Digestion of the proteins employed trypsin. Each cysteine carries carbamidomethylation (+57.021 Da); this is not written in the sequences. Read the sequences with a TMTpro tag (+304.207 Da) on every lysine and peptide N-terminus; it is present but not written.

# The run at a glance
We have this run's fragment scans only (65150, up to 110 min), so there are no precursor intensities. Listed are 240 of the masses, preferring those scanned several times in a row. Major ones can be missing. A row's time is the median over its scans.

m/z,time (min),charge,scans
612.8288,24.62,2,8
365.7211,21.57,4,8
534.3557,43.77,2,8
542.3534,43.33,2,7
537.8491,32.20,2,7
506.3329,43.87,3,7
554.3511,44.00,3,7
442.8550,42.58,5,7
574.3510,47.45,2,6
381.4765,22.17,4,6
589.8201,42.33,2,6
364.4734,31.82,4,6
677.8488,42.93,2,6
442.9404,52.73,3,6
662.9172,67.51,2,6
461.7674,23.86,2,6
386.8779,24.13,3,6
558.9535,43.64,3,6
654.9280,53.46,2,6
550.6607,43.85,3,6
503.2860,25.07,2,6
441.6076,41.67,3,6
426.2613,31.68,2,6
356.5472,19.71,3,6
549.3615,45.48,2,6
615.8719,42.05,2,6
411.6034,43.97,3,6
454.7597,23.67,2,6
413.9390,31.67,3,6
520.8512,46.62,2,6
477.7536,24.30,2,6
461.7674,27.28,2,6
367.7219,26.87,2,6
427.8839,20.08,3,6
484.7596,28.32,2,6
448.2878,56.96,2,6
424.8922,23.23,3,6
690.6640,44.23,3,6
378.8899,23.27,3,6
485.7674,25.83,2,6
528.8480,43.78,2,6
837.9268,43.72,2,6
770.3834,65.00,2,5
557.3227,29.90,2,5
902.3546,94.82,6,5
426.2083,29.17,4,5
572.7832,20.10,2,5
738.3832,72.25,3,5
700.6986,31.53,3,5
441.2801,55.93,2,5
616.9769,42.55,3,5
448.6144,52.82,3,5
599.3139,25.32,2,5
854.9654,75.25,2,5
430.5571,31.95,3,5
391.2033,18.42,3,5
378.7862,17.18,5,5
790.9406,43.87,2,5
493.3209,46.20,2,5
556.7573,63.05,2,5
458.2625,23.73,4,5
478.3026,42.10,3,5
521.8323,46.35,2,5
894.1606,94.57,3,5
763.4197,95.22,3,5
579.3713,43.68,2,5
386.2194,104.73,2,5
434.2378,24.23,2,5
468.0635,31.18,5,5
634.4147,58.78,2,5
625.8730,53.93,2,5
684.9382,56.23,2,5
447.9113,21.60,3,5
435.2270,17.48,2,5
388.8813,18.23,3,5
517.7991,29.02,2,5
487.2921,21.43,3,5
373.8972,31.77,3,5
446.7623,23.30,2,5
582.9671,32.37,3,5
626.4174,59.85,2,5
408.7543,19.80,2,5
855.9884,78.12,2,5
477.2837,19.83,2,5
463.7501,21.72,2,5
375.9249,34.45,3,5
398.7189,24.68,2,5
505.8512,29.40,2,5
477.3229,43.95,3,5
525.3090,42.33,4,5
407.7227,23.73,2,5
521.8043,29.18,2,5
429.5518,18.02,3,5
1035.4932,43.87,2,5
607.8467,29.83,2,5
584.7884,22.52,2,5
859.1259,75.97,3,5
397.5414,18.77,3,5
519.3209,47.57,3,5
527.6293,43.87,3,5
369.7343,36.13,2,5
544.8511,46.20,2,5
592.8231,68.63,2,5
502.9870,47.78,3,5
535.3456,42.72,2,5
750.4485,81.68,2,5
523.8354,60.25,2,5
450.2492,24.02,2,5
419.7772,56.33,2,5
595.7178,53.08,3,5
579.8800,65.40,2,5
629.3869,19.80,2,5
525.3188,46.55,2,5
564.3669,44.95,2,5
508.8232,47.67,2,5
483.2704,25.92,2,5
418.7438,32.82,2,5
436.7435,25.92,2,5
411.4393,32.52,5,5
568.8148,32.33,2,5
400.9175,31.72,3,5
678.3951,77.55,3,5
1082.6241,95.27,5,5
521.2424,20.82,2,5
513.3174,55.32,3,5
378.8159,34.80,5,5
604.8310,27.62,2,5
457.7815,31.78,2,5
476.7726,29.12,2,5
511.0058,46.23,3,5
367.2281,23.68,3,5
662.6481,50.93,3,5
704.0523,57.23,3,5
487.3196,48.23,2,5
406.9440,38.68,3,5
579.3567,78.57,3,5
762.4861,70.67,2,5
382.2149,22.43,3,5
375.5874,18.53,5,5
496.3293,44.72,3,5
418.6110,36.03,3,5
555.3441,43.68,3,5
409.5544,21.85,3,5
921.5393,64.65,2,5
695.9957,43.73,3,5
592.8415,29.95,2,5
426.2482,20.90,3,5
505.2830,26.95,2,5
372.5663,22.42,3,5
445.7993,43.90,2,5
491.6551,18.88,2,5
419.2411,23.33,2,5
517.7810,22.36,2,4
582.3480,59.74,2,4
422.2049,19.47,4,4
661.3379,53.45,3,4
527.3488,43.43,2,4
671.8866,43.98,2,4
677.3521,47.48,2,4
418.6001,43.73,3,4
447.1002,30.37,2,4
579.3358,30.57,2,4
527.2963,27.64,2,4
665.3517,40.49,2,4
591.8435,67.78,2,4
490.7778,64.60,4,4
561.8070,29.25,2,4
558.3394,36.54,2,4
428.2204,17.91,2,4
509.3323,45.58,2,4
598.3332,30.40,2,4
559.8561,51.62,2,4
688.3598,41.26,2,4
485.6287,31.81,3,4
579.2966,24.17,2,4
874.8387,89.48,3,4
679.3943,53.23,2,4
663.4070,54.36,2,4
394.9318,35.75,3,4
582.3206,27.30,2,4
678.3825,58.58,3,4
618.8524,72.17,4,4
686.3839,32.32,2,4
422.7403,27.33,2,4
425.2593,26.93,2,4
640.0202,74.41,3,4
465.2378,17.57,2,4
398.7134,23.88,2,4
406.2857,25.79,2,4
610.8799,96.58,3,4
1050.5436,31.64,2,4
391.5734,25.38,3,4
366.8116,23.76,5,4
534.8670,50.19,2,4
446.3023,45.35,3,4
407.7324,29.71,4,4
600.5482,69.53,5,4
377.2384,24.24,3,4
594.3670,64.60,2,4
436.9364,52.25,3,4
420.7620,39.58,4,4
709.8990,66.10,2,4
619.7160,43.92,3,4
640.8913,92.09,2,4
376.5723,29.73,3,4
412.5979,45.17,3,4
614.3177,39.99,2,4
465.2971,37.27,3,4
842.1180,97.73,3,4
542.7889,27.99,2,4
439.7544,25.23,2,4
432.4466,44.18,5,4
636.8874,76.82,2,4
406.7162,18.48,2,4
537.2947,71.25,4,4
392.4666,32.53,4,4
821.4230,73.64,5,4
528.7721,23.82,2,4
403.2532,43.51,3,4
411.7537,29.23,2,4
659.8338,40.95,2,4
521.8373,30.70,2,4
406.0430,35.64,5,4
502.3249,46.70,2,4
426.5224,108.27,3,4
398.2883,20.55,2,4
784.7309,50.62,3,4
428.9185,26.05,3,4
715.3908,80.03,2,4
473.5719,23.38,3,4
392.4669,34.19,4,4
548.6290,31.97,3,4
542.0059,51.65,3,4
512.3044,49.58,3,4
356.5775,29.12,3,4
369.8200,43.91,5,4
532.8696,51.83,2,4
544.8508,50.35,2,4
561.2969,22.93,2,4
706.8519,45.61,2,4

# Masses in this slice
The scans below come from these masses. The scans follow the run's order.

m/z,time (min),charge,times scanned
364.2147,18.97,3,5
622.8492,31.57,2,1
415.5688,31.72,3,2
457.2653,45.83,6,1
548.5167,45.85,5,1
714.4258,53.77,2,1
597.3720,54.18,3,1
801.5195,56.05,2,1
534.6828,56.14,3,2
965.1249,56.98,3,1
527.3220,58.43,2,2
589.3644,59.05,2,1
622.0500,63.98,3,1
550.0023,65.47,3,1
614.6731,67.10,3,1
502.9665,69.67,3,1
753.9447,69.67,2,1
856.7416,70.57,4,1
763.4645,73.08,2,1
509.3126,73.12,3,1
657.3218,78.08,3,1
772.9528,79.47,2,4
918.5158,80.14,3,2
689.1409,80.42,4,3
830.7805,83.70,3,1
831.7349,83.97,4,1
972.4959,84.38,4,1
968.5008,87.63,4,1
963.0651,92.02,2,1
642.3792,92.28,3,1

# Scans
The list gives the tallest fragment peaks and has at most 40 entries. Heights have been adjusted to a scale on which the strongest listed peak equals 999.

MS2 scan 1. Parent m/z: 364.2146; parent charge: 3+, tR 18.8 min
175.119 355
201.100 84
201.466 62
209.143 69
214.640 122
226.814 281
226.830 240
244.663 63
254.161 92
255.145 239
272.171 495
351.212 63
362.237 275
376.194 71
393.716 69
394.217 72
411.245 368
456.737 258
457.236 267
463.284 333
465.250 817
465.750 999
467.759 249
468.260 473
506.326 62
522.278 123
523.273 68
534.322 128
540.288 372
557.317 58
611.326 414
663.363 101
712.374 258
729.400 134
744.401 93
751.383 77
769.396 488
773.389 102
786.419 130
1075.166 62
Fragment annotation: 175.12 [y1 +R], 272.17 [y2 +P], 214.64 [y3(2+) +R], 557.32 [y4 +E], 729.40 [y6 +TA], 362.24 [b1 +G], 463.28 [b2 +T], 534.32 [b3 +A], 663.36 [b4 +E], 254.16 [y2-H2O], 255.15 [y2-NH3], 411.25 [y3-NH3], 540.29 [y4-NH3], 611.33 [y5-NH3], 712.37 [y6-NH3], 506.33 [a3]
Proposed sequence: GTAERPR
Posterior probability: 0.99
Also possible: none in contention

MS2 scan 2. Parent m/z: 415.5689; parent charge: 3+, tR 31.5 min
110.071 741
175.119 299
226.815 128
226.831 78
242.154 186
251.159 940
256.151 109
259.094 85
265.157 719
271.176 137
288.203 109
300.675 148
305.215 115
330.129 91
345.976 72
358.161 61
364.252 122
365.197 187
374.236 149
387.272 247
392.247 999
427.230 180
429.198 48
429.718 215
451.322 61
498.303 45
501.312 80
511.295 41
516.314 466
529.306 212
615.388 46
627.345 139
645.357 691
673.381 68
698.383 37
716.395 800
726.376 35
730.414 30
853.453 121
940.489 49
Fragment annotation: 175.12 [y1 +R], 288.20 [y2 +I], 387.27 [y3 +V], 516.31 [y4 +E], 645.36 [y5 +E], 716.40 [y6 +A], 853.45 [y7 +H], 427.23 [y7(2+)], 392.25 [b1 +S], 529.31 [b2 +H], 265.16 [b2(2+)], 300.68 [b3(2+) +A], 365.20 [b4(2+) +E], 429.72 [b5(2+) +E], 271.18 [y2-NH3], 498.30 [y4-H2O], 627.35 [y5-H2O], 698.38 [y6-H2O], 511.30 [b2-H2O], 256.15 [b2-H2O(2+)], 364.25 [a1], 501.31 [a2], 259.09 [internal EE], 330.13 [internal AEE], 358.16 [internal EEV], 429.20 [internal AEEV], 110.07 [immonium H], 305.22 [tag ion]
Proposed sequence: SHAEEVIR
Posterior probability: 0.99
Also possible: none in contention

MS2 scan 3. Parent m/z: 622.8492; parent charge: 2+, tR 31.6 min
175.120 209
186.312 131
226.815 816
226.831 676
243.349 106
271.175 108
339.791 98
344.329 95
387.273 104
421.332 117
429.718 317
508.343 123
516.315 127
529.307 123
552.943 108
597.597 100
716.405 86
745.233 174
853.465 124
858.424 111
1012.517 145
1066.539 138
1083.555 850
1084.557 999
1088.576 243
The same neutral mass as scan 2, at another charge and at about the same time. Shared peaks include scan 2's b2, b5(2+), y1, y3, y4, y6 and y7.
Fragment annotation: 175.12 [y1 +R], 387.27 [y3 +VI], 516.32 [y4 +E], 716.41 [y6 +AE], 853.47 [y7 +H], 529.31 [b2 +SH], 858.42 [b5 +AEE], 429.72 [b5(2+)], 271.18 [y2-NH3]
Proposed sequence: SHAEEVIR
Posterior probability: 0.98
Also possible: none in contention

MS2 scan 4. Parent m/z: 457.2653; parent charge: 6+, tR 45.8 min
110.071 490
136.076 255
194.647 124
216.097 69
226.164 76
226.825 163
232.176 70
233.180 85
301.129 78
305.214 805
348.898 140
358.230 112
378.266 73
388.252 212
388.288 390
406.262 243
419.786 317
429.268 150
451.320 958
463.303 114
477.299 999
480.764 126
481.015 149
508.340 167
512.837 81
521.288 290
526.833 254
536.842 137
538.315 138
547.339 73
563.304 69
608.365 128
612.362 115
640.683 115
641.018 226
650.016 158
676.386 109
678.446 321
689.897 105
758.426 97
Fragment annotation: 451.32 [y1 +K], 226.16 [y1(2+)], 678.45 [y4 +GGI], 612.36 [y9(2+)], 406.26 [b1 +T], 521.29 [b2 +D], 477.30 [b3(2+) +K], 526.83 [b4(2+) +V], 608.37 [b5(2+) +Y], 689.90 [b6(2+) +Y], 758.43 [b7(2+) +H], 650.02 [b11(3+)], 378.27 [a1], 301.13 [internal YH], 110.07 [immonium H], 136.08 [immonium Y], 305.21 [tag ion]
Proposed sequence: TDKVYYHHTGHIGGIK
Posterior probability: 0.99
Also possible: none in contention

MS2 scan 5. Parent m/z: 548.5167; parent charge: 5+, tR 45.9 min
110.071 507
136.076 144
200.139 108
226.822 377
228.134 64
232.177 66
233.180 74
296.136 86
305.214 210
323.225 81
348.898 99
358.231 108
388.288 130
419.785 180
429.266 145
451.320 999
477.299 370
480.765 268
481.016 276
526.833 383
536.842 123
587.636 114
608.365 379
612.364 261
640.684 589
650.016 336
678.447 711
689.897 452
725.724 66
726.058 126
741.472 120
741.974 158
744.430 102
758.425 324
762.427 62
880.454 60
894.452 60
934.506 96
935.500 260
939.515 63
Same neutral mass as scan 4, at another charge and at about the same time. Shared peaks include that scan's b4(2+), b5(2+), b6(2+), b7(2+), b11(3+), y1, y4 and y9(2+).
Fragment annotation: 451.32 [y1 +K], 678.45 [y4 +GGI], 612.36 [y9(2+)], 762.43 [y11(2+) +YH], 477.30 [b3(2+) +TDK], 526.83 [b4(2+) +V], 608.37 [b5(2+) +Y], 689.90 [b6(2+) +Y], 758.43 [b7(2+) +H], 650.02 [b11(3+)], 725.72 [b14(3+) +IGG], 228.13 [internal IGG], 296.14 [internal HTG], 110.07 [immonium H], 136.08 [immonium Y], 305.21 [tag ion], 726.06 [b14(3+)+i]
Proposed sequence: TDKVYYHHTGHIGGIK
Posterior probability: 0.99
Also possible: none in contention

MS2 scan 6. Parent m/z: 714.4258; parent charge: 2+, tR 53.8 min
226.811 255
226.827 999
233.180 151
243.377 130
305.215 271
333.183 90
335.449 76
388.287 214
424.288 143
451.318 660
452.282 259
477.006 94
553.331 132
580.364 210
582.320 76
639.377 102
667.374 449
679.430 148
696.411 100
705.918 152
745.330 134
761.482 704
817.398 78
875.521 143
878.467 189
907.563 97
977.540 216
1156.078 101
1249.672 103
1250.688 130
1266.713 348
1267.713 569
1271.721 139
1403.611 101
Fragment annotation: 451.32 [y1 +K], 761.48 [y4 +PNV], 875.52 [y5 +N], 452.28 [b1 +F], 553.33 [b2 +T], 667.37 [b3 +N], 878.47 [b5 +PN], 977.54 [b6 +V], 424.29 [a1], 639.38 [a3], 705.92 [p-NH3(2+)], 305.22 [tag ion]
Proposed sequence: FTNPNVK
Posterior probability: 0.95
Also possible: none in contention

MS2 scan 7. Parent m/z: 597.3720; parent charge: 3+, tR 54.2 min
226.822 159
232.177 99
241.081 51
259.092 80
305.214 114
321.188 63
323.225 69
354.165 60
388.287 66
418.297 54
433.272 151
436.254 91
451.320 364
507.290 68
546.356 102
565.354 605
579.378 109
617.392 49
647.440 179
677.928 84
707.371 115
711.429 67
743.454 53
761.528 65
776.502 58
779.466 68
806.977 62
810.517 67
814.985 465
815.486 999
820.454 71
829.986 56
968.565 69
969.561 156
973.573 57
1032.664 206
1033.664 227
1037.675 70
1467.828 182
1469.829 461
Fragment annotation: 451.32 [y1 +K], 677.93 [y7(2+)], 436.25 [b1 +M], 507.29 [b2 +A], 707.37 [b4 +AE], 820.45 [b5 +I], 305.21 [tag ion]
Proposed sequence: MAAEISKK
Posterior probability: 0.90
Also possible: none in contention

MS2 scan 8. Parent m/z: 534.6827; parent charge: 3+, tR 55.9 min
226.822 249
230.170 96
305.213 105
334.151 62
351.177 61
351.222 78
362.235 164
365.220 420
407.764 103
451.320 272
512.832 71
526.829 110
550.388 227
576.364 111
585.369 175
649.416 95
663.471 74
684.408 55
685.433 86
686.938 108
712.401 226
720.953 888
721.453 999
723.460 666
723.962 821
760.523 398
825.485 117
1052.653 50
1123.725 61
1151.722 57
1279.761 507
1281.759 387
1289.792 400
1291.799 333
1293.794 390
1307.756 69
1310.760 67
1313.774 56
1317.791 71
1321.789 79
Fragment annotation: 451.32 [y1 +K], 550.39 [y2 +V], 663.47 [y3 +I], 760.52 [y4 +P], 362.24 [b1 +G], 365.22 [b4(2+) +PNR], 1052.65 [b7 +IPI], 526.83 [b7(2+)], 1151.72 [b8 +V], 576.36 [b8(2+)], 712.40 [b4-NH3], 825.49 [b5-NH3], 1123.73 [a8], 305.21 [tag ion]
Proposed sequence: GPNRIPIVK
Posterior probability: 0.99
Also possible: none in contention

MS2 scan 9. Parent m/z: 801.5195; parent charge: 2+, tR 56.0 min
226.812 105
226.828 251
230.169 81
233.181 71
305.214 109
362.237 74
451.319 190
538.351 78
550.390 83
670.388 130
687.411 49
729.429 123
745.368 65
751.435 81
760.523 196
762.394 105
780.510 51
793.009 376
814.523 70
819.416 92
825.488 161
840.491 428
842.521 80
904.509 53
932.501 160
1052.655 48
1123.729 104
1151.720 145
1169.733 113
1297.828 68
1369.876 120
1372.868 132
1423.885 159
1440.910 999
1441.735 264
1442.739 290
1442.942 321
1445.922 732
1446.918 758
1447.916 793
Same neutral mass as scan 8, in a different charge state and at about the same time. Shared peaks include scan 8's b1, b7, b8, y1, y2 and y4.
Fragment annotation: 451.32 [y1 +K], 550.39 [y2 +V], 760.52 [y4 +PI], 362.24 [b1 +G], 729.43 [b4 +PNR], 842.52 [b5 +I], 1052.66 [b7 +PI], 1151.72 [b8 +V], 825.49 [b5-NH3], 814.52 [a5], 1123.73 [a8], 793.01 [p-NH3(2+)], 305.21 [tag ion]
Proposed sequence: GPNRIPIVK
Posterior probability: 0.99
Also possible: none in contention

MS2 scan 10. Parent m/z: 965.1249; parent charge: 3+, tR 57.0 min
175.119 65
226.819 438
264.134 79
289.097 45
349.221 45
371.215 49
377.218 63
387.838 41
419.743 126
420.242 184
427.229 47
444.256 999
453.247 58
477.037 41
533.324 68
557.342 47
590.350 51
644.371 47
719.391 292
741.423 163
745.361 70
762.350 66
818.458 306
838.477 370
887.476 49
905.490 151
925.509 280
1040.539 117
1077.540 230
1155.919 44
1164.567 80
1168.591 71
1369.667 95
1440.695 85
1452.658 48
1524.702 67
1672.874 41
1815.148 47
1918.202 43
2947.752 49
Fragment annotation: 175.12 [y1 +R], 444.26 [y4 +PTA], 557.34 [y5 +I], 644.37 [y6 +S], 741.42 [y7 +P], 371.22 [y7(2+)], 838.48 [y8 +P], 419.74 [y8(2+)], 925.51 [y9 +S], 1040.54 [y10 +D], 1168.59 [y11 +Q], 1369.67 [y13 +SN], 1440.70 [y14 +A], 420.24 [b1 +D], 533.32 [b2 +L], 590.35 [b3 +G], 719.39 [b4 +E], 818.46 [b5 +V], 905.49 [b6 +S], 1077.54 [b8 +GD], 1164.57 [b9 +S], 1452.66 [b11 +CQ], 427.23 [y4-NH3], 887.48 [b6-H2O], 289.10 [internal CQ]
Proposed sequence: DLGEVSGDSCQASNQDSPPSIPTAR picked at isotope +1
Posterior probability: 0.99
Also possible: none in contention

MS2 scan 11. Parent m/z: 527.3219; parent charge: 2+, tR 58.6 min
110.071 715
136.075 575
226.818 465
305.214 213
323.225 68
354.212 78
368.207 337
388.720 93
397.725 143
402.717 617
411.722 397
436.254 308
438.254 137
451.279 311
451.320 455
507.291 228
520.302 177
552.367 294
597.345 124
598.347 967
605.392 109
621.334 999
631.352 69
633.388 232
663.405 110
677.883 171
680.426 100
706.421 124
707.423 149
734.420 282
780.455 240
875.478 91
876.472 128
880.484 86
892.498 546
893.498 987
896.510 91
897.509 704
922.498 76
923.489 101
Fragment annotation: none
Proposed sequence: no reliable match

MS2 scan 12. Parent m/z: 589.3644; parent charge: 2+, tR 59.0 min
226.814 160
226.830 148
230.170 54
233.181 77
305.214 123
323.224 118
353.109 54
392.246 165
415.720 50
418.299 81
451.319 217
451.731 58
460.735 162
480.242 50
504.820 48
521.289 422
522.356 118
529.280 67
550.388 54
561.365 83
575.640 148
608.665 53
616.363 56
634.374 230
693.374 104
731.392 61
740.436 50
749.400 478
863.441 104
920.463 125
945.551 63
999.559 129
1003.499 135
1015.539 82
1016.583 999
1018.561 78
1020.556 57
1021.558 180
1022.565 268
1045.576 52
Fragment annotation: none
Proposed sequence: no peptide assigned

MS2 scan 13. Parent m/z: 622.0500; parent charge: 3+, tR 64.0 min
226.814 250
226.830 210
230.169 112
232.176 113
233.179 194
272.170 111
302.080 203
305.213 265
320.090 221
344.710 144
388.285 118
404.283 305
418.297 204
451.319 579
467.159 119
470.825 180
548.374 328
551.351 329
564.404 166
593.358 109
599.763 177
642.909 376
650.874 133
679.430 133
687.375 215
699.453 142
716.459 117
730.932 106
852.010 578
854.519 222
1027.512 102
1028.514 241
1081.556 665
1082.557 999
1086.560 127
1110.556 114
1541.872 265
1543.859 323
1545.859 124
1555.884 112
Fragment annotation: 451.32 [y1 +K], 564.40 [y2 +L], 679.43 [y3 +D], 730.93 [y7(2+)], 404.28 [b1 +V], 593.36 [b5(2+)], 650.87 [b6(2+) +D], 305.21 [tag ion]
Proposed sequence: VSKFDDLK
Posterior probability: 0.99
Also possible: none in contention

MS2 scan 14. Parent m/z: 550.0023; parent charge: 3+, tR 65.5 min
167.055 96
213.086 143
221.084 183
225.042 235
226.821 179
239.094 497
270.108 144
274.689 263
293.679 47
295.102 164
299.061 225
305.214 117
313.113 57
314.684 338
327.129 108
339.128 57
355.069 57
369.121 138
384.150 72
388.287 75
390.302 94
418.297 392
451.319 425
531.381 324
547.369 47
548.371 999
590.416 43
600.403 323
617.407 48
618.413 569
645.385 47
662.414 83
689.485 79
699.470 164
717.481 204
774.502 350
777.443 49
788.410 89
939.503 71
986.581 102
Fragment annotation: 451.32 [y1 +K], 548.37 [y2 +P], 274.69 [y2(2+)], 662.41 [y3 +N], 777.44 [y4 +D], 418.30 [b1 +L], 531.38 [b2 +I], 618.41 [b3 +S], 717.48 [b4 +V], 774.50 [b5 +G], 986.58 [b7 +PD], 645.39 [y3-NH3], 600.40 [b3-H2O], 699.47 [b4-H2O], 390.30 [a1], 590.42 [a3], 689.49 [a4], 213.09 [internal PD], 270.11 [internal GPD], 327.13 [internal PDN], 384.15 [internal GPDN], 305.21 [tag ion]
Proposed sequence: LISVGPDNPK
Posterior probability: 0.99
Also possible: none in contention

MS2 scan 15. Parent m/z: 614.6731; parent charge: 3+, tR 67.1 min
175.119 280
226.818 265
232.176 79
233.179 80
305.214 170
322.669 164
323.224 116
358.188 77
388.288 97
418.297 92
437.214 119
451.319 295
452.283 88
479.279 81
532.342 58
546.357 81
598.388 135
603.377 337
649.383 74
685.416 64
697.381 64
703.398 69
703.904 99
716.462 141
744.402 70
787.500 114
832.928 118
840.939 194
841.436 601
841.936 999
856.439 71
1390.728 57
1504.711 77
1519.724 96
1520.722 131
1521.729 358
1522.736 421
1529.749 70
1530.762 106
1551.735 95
Fragment annotation: 175.12 [y1 +R], 437.21 [y3 +FD], 1390.73 [y9], 452.28 [b1 +F], 697.38 [b4 +STG], 703.40 [b7(2+) +FKE], 305.21 [tag ion], 703.90 [b7(2+)+i]
Proposed sequence: FSTGFKEFDR
Posterior probability: 0.90
Also possible: none in contention
Another precursor seems to contribute: LQGIAQQNSFK/3 at m/z 614.70, with 451.32 [y1], 546.36 [b2], 598.39 [y2], 603.38 [b3], 685.42 [y3], 716.46 [b4], 787.50 [b5]

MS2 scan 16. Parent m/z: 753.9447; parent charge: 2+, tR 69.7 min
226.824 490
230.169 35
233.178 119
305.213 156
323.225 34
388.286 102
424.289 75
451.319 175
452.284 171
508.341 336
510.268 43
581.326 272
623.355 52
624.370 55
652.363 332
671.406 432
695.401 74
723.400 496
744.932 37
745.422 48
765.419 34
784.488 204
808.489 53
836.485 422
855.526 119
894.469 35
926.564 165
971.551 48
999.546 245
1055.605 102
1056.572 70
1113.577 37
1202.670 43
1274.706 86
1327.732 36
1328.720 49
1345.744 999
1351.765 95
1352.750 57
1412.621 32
Fragment annotation: 451.32 [y1 +K], 508.34 [y2 +G], 671.41 [y3 +Y], 784.49 [y4 +I], 855.53 [y5 +A], 926.56 [y6 +A], 1055.61 [y7 +E], 452.28 [b1 +F], 581.33 [b2 +E], 652.36 [b3 +A], 723.40 [b4 +A], 836.49 [b5 +I], 999.55 [b6 +Y], 1056.57 [b7 +G], 424.29 [a1], 624.37 [a3], 695.40 [a4], 808.49 [a5], 971.55 [a6], 744.93 [p-H2O(2+)], 305.21 [tag ion]
Proposed sequence: FEAAIYGK
Posterior probability: 0.99
Also possible: none in contention

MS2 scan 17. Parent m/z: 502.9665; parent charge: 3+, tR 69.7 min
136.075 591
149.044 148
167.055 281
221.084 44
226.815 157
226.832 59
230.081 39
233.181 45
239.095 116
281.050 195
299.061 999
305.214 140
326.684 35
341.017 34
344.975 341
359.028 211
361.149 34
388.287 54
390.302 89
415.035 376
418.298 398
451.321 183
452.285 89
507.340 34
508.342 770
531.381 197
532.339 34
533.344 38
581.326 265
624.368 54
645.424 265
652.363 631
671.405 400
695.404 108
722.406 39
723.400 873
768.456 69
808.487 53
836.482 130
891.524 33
Same neutral mass as scan 16, at another charge and at about the same time. Recurring here: that scan's b1, b2, b3, b4, b5, y1, y2 and y3.
Fragment annotation: 451.32 [y1 +K], 508.34 [y2 +G], 671.41 [y3 +Y], 452.29 [b1 +F], 581.33 [b2 +E], 652.36 [b3 +A], 723.40 [b4 +A], 836.48 [b5 +I], 624.37 [a3], 695.40 [a4], 808.49 [a5], 136.08 [immonium Y], 305.21 [tag ion]
Proposed sequence: FEAAIYGK
Posterior probability: 0.99
Also possible: none in contention

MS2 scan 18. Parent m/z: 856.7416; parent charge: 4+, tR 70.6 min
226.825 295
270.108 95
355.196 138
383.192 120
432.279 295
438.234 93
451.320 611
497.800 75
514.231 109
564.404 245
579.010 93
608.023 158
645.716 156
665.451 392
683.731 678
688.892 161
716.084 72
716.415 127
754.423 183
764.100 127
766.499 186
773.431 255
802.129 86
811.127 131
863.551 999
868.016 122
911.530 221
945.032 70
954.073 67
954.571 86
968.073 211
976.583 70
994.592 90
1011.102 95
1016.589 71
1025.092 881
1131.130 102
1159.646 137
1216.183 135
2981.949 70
Fragment annotation: 451.32 [y1 +K], 564.40 [y2 +L], 665.45 [y3 +T], 766.50 [y4 +T], 863.55 [y5 +P], 432.28 [y5(2+)], 994.59 [y6 +M], 497.80 [y6(2+)], 868.02 [b7(2+)], 579.01 [b7(3+)], 911.53 [b8(2+) +S], 608.02 [b8(3+)], 968.07 [b9(2+) +L], 645.72 [b9(3+)], 1025.09 [b10(2+) +N], 683.73 [b10(3+)], 716.08 [b11(3+) +P], 976.58 [y6-H2O], 1016.59 [b10-NH3(2+)], 716.42 [b11(3+)+i]
Proposed sequence: KDKYGTESLNPNGLMPTTLK
Posterior probability: 0.90
Also possible: none in contention

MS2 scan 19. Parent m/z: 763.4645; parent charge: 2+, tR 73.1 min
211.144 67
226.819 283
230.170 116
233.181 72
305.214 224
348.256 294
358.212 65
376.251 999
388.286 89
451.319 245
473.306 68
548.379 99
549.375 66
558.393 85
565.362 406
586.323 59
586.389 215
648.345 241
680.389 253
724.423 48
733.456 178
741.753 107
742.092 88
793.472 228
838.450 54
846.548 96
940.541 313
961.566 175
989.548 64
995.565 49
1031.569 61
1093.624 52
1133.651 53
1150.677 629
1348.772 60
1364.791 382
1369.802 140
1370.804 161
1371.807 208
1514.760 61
Fragment annotation: 451.32 [y1 +K], 565.36 [y2 +N], 680.39 [y3 +D], 793.47 [y4 +L], 940.54 [y5 +F], 1150.68 [y7 +PI], 376.25 [b1 +A], 473.31 [b2 +P], 586.39 [b3 +I], 733.46 [b4 +F], 846.55 [b5 +L], 961.57 [b6 +D], 1133.65 [y7-NH3], 348.26 [a1], 558.39 [a3], 211.14 [internal PI], 358.21 [internal PIF], 586.32 [internal PIFLD], 305.21 [tag ion]
Proposed sequence: APIFLDNK
Posterior probability: 0.99
Also possible: none in contention

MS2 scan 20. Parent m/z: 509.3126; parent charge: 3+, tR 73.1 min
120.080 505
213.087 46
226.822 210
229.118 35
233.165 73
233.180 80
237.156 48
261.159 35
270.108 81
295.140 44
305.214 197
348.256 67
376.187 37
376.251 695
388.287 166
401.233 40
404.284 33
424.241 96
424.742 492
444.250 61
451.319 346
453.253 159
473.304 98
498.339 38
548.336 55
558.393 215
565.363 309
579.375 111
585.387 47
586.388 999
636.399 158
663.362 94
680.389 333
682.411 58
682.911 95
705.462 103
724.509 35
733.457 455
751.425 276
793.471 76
The same neutral mass as scan 19, at another charge and at about the same time. The peaks in common include that scan's b1, b2, b3, b4, y1, y2, y3 and y4.
Fragment annotation: 451.32 [y1 +K], 565.36 [y2 +N], 680.39 [y3 +D], 793.47 [y4 +L], 376.25 [b1 +A], 473.30 [b2 +P], 586.39 [b3 +I], 733.46 [b4 +F], 548.34 [y2-NH3], 663.36 [y3-NH3], 348.26 [a1], 558.39 [a3], 705.46 [a4], 229.12 [internal LD], 233.17 [internal IF-CO], 261.16 [internal IF], 376.19 [internal FLD], 120.08 [immonium F], 305.21 [tag ion]
Proposed sequence: APIFLDNK
Posterior probability: 0.99
Also possible: none in contention

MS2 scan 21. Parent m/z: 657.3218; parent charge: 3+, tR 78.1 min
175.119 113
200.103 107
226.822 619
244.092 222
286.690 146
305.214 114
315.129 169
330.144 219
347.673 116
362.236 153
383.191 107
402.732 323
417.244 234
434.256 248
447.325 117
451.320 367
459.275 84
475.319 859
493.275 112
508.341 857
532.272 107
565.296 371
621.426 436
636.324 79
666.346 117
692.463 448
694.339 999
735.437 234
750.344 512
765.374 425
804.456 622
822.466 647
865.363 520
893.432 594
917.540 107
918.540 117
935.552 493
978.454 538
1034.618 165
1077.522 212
Fragment annotation: 175.12 [y1 +R], 417.24 [y3 +LE], 532.27 [y4 +D], 750.34 [y6 +SM], 865.36 [y7 +D], 978.45 [y8 +L], 1077.52 [y9 +V], 434.26 [b1 +E], 565.30 [b2 +M], 694.34 [b3 +E], 765.37 [b4 +A], 893.43 [b5 +Q], 666.35 [a3], 305.21 [tag ion]
Proposed sequence: EMEAQVLDSMDLER
Posterior probability: 0.99
Also possible: none in contention

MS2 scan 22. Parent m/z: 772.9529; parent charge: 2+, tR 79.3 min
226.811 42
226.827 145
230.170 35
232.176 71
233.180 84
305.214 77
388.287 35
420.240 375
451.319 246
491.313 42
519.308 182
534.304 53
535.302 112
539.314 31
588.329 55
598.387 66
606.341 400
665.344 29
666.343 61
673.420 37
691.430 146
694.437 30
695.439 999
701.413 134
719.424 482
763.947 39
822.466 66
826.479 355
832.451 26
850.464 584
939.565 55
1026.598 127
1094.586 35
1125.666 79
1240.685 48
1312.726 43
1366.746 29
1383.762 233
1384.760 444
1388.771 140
Fragment annotation: 451.32 [y1 +K], 598.39 [y2 +F], 695.44 [y3 +P], 826.48 [y4 +M], 939.57 [y5 +I], 1026.60 [y6 +S], 1125.67 [y7 +V], 420.24 [b1 +D], 519.31 [b2 +V], 606.34 [b3 +S], 719.42 [b4 +I], 850.46 [b5 +M], 1094.59 [b7 +PF], 588.33 [b3-H2O], 701.41 [b4-H2O], 832.45 [b5-H2O], 491.31 [a2], 691.43 [a4], 822.47 [a5], 763.95 [p-H2O(2+)], 305.21 [tag ion]
Proposed sequence: DVSIMPFK
Posterior probability: 0.99
Also possible: none in contention

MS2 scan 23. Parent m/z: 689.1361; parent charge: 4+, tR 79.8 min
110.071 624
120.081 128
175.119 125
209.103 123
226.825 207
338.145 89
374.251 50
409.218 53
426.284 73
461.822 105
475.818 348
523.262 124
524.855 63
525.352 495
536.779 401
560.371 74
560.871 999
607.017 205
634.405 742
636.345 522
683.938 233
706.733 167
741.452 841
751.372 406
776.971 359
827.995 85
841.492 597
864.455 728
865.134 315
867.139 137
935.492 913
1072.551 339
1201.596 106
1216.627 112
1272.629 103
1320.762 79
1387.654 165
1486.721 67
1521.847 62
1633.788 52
Fragment annotation: 175.12 [y1 +R], 409.22 [y3 +YA], 523.26 [y4 +N], 636.35 [y5 +I], 751.37 [y6 +D], 864.46 [y7 +L], 935.49 [y8 +A], 1072.55 [y9 +H], 536.78 [y9(2+)], 1201.60 [y10 +E], 1272.63 [y11 +A], 1387.65 [y12 +D], 1486.72 [y13 +V], 1633.79 [y14 +F], 426.28 [b3(2+) +KGG], 475.82 [b4(2+) +V], 525.35 [b5(2+) +V], 560.87 [b6(2+) +A], 634.41 [b7(2+) +F], 683.94 [b8(2+) +V], 741.45 [b9(2+) +D], 776.97 [b10(2+) +A], 841.49 [b11(2+) +E], 607.02 [b12(3+) +H], 706.73 [b15(3+) +ALD], 209.10 [internal HA], 338.15 [internal AEH], 110.07 [immonium H], 120.08 [immonium F]
Proposed sequence: KGGVVAFVDAEHALDINYAR
Posterior probability: 0.99
Also possible: none in contention

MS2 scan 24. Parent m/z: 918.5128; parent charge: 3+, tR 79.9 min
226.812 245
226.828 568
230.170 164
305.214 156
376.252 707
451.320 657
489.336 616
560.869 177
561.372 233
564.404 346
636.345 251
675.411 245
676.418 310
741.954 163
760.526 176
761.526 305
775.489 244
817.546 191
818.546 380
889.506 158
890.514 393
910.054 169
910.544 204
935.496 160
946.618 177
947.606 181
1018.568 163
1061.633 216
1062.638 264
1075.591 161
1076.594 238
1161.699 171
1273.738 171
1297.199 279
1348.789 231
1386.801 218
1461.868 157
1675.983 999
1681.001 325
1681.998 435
The same neutral mass as scan 23, in a different charge state and at about the same time. Recurring here: that scan's b6(2+), y5 and y8.
Fragment annotation: 636.35 [y5], 935.50 [y8 +ALD], 560.87 [b6(2+)], 1682.00 [b11], 305.21 [tag ion], 561.37 [b6(2+)+i]
Proposed sequence: KGGVVAFVDAEHALDINYAR
Posterior probability: 0.60
Also possible: none in contention
Another precursor seems to contribute: AIWVDQGPVLK/2 at m/z 917.56, with 451.32 [y1], 489.34 [b2], 564.40 [y2], 675.41 [b3], 760.53 [y4], 817.55 [y5], 889.51 [b5]

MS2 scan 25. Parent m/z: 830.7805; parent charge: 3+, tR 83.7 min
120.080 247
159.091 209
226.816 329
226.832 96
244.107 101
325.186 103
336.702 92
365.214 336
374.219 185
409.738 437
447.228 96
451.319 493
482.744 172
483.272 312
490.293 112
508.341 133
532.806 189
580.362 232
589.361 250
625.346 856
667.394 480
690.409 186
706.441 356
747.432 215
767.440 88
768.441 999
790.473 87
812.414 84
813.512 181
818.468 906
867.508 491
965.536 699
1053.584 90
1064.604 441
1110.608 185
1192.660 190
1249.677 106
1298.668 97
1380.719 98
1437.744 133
Fragment annotation: 451.32 [y1 +K], 580.36 [y2 +E], 667.39 [y3 +S], 768.44 [y4 +T], 867.51 [y5 +V], 1053.58 [y6 +W], 1110.61 [y7 +G], 1298.67 [y9 +GM], 490.29 [b2 +GQ], 589.36 [b3 +V], 690.41 [b4 +T], 747.43 [b5 +G], 818.47 [b6 +A], 965.54 [b7 +F], 1064.60 [b8 +V], 1192.66 [b9 +Q], 1249.68 [b10 +G], 1380.72 [b11 +M], 1437.74 [b12 +G], 790.47 [a6], 244.11 [internal GW], 120.08 [immonium F], 159.09 [immonium W]
Proposed sequence: GQVTGAFVQGMGWVTSEK
Posterior probability: 0.99
Also possible: none in contention

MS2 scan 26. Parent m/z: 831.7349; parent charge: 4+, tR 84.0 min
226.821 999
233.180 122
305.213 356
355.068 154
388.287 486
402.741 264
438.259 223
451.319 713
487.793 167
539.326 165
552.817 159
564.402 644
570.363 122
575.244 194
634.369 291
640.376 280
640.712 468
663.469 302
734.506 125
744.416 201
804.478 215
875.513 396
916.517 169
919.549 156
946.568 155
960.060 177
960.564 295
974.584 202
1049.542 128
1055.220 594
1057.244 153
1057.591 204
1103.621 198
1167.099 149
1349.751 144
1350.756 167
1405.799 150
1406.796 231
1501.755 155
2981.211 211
Fragment annotation: 451.32 [y1 +K], 564.40 [y2 +L], 663.47 [y3 +V], 734.51 [y4 +A], 1405.80 [y10], 919.55 [y11(2+) +K], 634.37 [b3 +SLE], 804.48 [b5 +LG], 875.51 [b6 +A], 974.58 [b7 +V], 1103.62 [b8 +E], 1349.75 [b10 +FV], 960.06 [b12(2+) +HK], 640.38 [b12(3+)], 744.42 [b15(3+) +PSQ], 575.24 [internal PSQFD], 305.21 [tag ion], 640.71 [b12(3+)+i], 960.56 [b12(2+)+i], 1350.76 [b10+i], 1406.80 [y10+i]
Proposed sequence: SLELGAVEFVHKPSQFDPAVLK
Posterior probability: 0.99
Also possible: none in contention

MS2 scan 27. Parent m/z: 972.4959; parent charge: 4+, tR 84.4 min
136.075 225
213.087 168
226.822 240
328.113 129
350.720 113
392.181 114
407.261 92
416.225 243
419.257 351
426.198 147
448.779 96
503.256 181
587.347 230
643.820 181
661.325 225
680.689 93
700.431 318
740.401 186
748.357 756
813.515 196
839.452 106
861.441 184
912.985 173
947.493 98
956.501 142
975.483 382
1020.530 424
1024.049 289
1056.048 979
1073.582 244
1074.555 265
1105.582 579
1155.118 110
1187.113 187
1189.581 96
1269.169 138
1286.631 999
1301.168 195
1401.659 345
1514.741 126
Fragment annotation: 416.23 [y4], 503.26 [y5 +S], 661.33 [y7 +GT], 748.36 [y8 +S], 861.44 [y9 +I], 975.48 [y10 +N], 1074.56 [y11 +V], 1189.58 [y12 +D], 1286.63 [y13 +P], 643.82 [y13(2+)], 1401.66 [y14 +D], 1514.74 [y15 +I], 419.26 [b1 +N], 587.35 [b3 +PA], 700.43 [b4 +L], 813.52 [b5 +I], 740.40 [b10(2+)], 839.45 [b12(2+) +PT], 912.99 [b13(2+) +F], 956.50 [b14(2+) +S], 1020.53 [b16(2+) +AG], 1056.05 [b17(2+) +A], 1105.58 [b18(2+) +V], 1187.11 [b19(2+) +Y], 1301.17 [b21(2+) +ID], 947.49 [b14-H2O(2+)], 213.09 [internal DP], 328.11 [internal DPD], 392.18 [internal YID], 426.20 [internal PDVN], 136.08 [immonium Y]
Proposed sequence: NPALITM[+15.9949]FDRPTFSAGAVYIDPDVNISGTSPSGR
Posterior probability: 0.99
Also possible: none in contention

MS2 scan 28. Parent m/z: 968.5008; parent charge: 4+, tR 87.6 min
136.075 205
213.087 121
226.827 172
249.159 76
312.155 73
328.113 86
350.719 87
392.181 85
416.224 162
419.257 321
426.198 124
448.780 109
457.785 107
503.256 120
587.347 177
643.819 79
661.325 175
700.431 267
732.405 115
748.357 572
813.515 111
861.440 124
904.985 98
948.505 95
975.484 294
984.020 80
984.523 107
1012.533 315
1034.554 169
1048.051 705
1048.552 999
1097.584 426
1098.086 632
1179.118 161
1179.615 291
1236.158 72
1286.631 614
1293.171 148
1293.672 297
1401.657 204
Compared with scan 27, this peptide measures about 15.98 Da lighter. The peaks in common include scan 27's y5, y7, y8, y9, y10, y13, y13(2+) and y14. Shifted by that mass, divided by the ion's charge: scan 27's b10(2+) to 732.41, b13(2+) to 904.99, b14(2+) to 948.51, b16(2+) to 1012.53, b17(2+) to 1048.05.
Fragment annotation: 416.22 [y4], 503.26 [y5 +S], 661.33 [y7 +GT], 748.36 [y8 +S], 861.44 [y9 +I], 975.48 [y10 +N], 1286.63 [y13 +PDV], 643.82 [y13(2+)], 1401.66 [y14 +D], 419.26 [b1 +N], 587.35 [b3 +PA], 700.43 [b4 +L], 813.52 [b5 +I], 732.41 [b10(2+)], 904.99 [b13(2+) +PTF], 948.51 [b14(2+) +S], 984.02 [b15(2+) +A], 1012.53 [b16(2+) +G], 1048.05 [b17(2+) +A], 1097.58 [b18(2+) +V], 1179.12 [b19(2+) +Y], 1293.17 [b21(2+) +ID], 213.09 [internal DP], 312.16 [internal PDV], 328.11 [internal DPD], 392.18 [internal YID], 426.20 [internal PDVN], 136.08 [immonium Y], 984.52 [b15(2+)+i], 1048.55 [b17(2+)+i], 1098.09 [b18(2+)+i], 1179.62 [b19(2+)+i], 1293.67 [b21(2+)+i]
Proposed sequence: NPALITMFDRPTFSAGAVYIDPDVNISGTSPSGR
Posterior probability: 0.99
Also possible: none in contention

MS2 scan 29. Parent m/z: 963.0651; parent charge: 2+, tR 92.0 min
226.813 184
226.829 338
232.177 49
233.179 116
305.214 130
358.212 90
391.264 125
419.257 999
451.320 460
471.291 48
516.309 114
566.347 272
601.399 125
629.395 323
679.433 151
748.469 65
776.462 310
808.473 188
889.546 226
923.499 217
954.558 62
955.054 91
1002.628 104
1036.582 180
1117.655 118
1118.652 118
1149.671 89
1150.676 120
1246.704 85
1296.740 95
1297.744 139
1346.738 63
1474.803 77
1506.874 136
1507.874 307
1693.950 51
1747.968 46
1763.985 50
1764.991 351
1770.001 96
Fragment annotation: 451.32 [y1 +K], 566.35 [y2 +D], 679.43 [y3 +I], 808.47 [y4 +E], 923.50 [y5 +D], 1036.58 [y6 +L], 1149.67 [y7 +L], 1296.74 [y8 +F], 1506.87 [y10 +PL], 419.26 [b1 +N], 516.31 [b2 +P], 629.40 [b3 +L], 776.46 [b4 +F], 889.55 [b5 +L], 1002.63 [b6 +L], 1117.66 [b7 +D], 1246.70 [b8 +E], 1474.80 [b10 +ID], 391.26 [a1], 601.40 [a3], 748.47 [a4], 954.56 [p-NH3(2+)], 358.21 [internal PLF], 305.21 [tag ion], 955.05 [p-NH3(2+)+i], 1118.65 [b7+i], 1150.68 [y7+i], 1297.74 [y8+i]
Proposed sequence: NPLFLLDEIDK
Posterior probability: 0.99
Also possible: none in contention

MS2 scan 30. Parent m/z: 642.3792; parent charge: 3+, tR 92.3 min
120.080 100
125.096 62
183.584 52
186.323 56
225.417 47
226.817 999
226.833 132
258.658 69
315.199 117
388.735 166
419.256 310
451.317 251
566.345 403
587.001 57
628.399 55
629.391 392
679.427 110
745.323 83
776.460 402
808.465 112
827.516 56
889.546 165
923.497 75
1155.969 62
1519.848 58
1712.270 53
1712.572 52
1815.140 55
Same neutral mass as scan 29, in a different charge state and at about the same time. Recurring here: scan 29's b3, b4, b5, y1, y2, y3, y4 and y5.
Fragment annotation: 451.32 [y1 +K], 566.35 [y2 +D], 679.43 [y3 +I], 808.47 [y4 +E], 923.50 [y5 +D], 419.26 [b1 +N], 629.39 [b3 +PL], 776.46 [b4 +F], 889.55 [b5 +L], 120.08 [immonium F]
Proposed sequence: NPLFLLDEIDK
Posterior probability: 0.99
Also possible: none in contention

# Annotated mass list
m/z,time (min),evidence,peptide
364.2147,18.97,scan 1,GTAERPR
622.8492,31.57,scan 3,SHAEEVIR
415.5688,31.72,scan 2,SHAEEVIR
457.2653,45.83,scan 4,TDKVYYHHTGHIGGIK
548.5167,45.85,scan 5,TDKVYYHHTGHIGGIK
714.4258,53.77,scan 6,FTNPNVK
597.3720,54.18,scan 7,MAAEISKK
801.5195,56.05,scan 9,GPNRIPIVK
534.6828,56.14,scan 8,GPNRIPIVK
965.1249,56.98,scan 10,DLGEVSGDSCQASNQDSPPSIPTAR picked at isotope +1
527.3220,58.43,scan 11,unlabelled
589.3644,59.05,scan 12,unlabelled
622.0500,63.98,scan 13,VSKFDDLK
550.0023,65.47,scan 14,LISVGPDNPK
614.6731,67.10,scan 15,FSTGFKEFDR
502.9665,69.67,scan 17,FEAAIYGK
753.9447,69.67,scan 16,FEAAIYGK
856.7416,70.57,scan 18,KDKYGTESLNPNGLMPTTLK
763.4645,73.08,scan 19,APIFLDNK
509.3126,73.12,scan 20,APIFLDNK
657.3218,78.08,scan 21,EMEAQVLDSMDLER
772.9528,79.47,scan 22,DVSIMPFK
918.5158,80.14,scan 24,KGGVVAFVDAEHALDINYAR (uncertain)
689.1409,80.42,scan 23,KGGVVAFVDAEHALDINYAR
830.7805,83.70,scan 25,GQVTGAFVQGMGWVTSEK
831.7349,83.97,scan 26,SLELGAVEFVHKPSQFDPAVLK
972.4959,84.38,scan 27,NPALITM[+15.9949]FDRPTFSAGAVYIDPDVNISGTSPSGR
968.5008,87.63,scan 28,NPALITMFDRPTFSAGAVYIDPDVNISGTSPSGR
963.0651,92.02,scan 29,NPLFLLDEIDK
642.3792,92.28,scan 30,NPLFLLDEIDK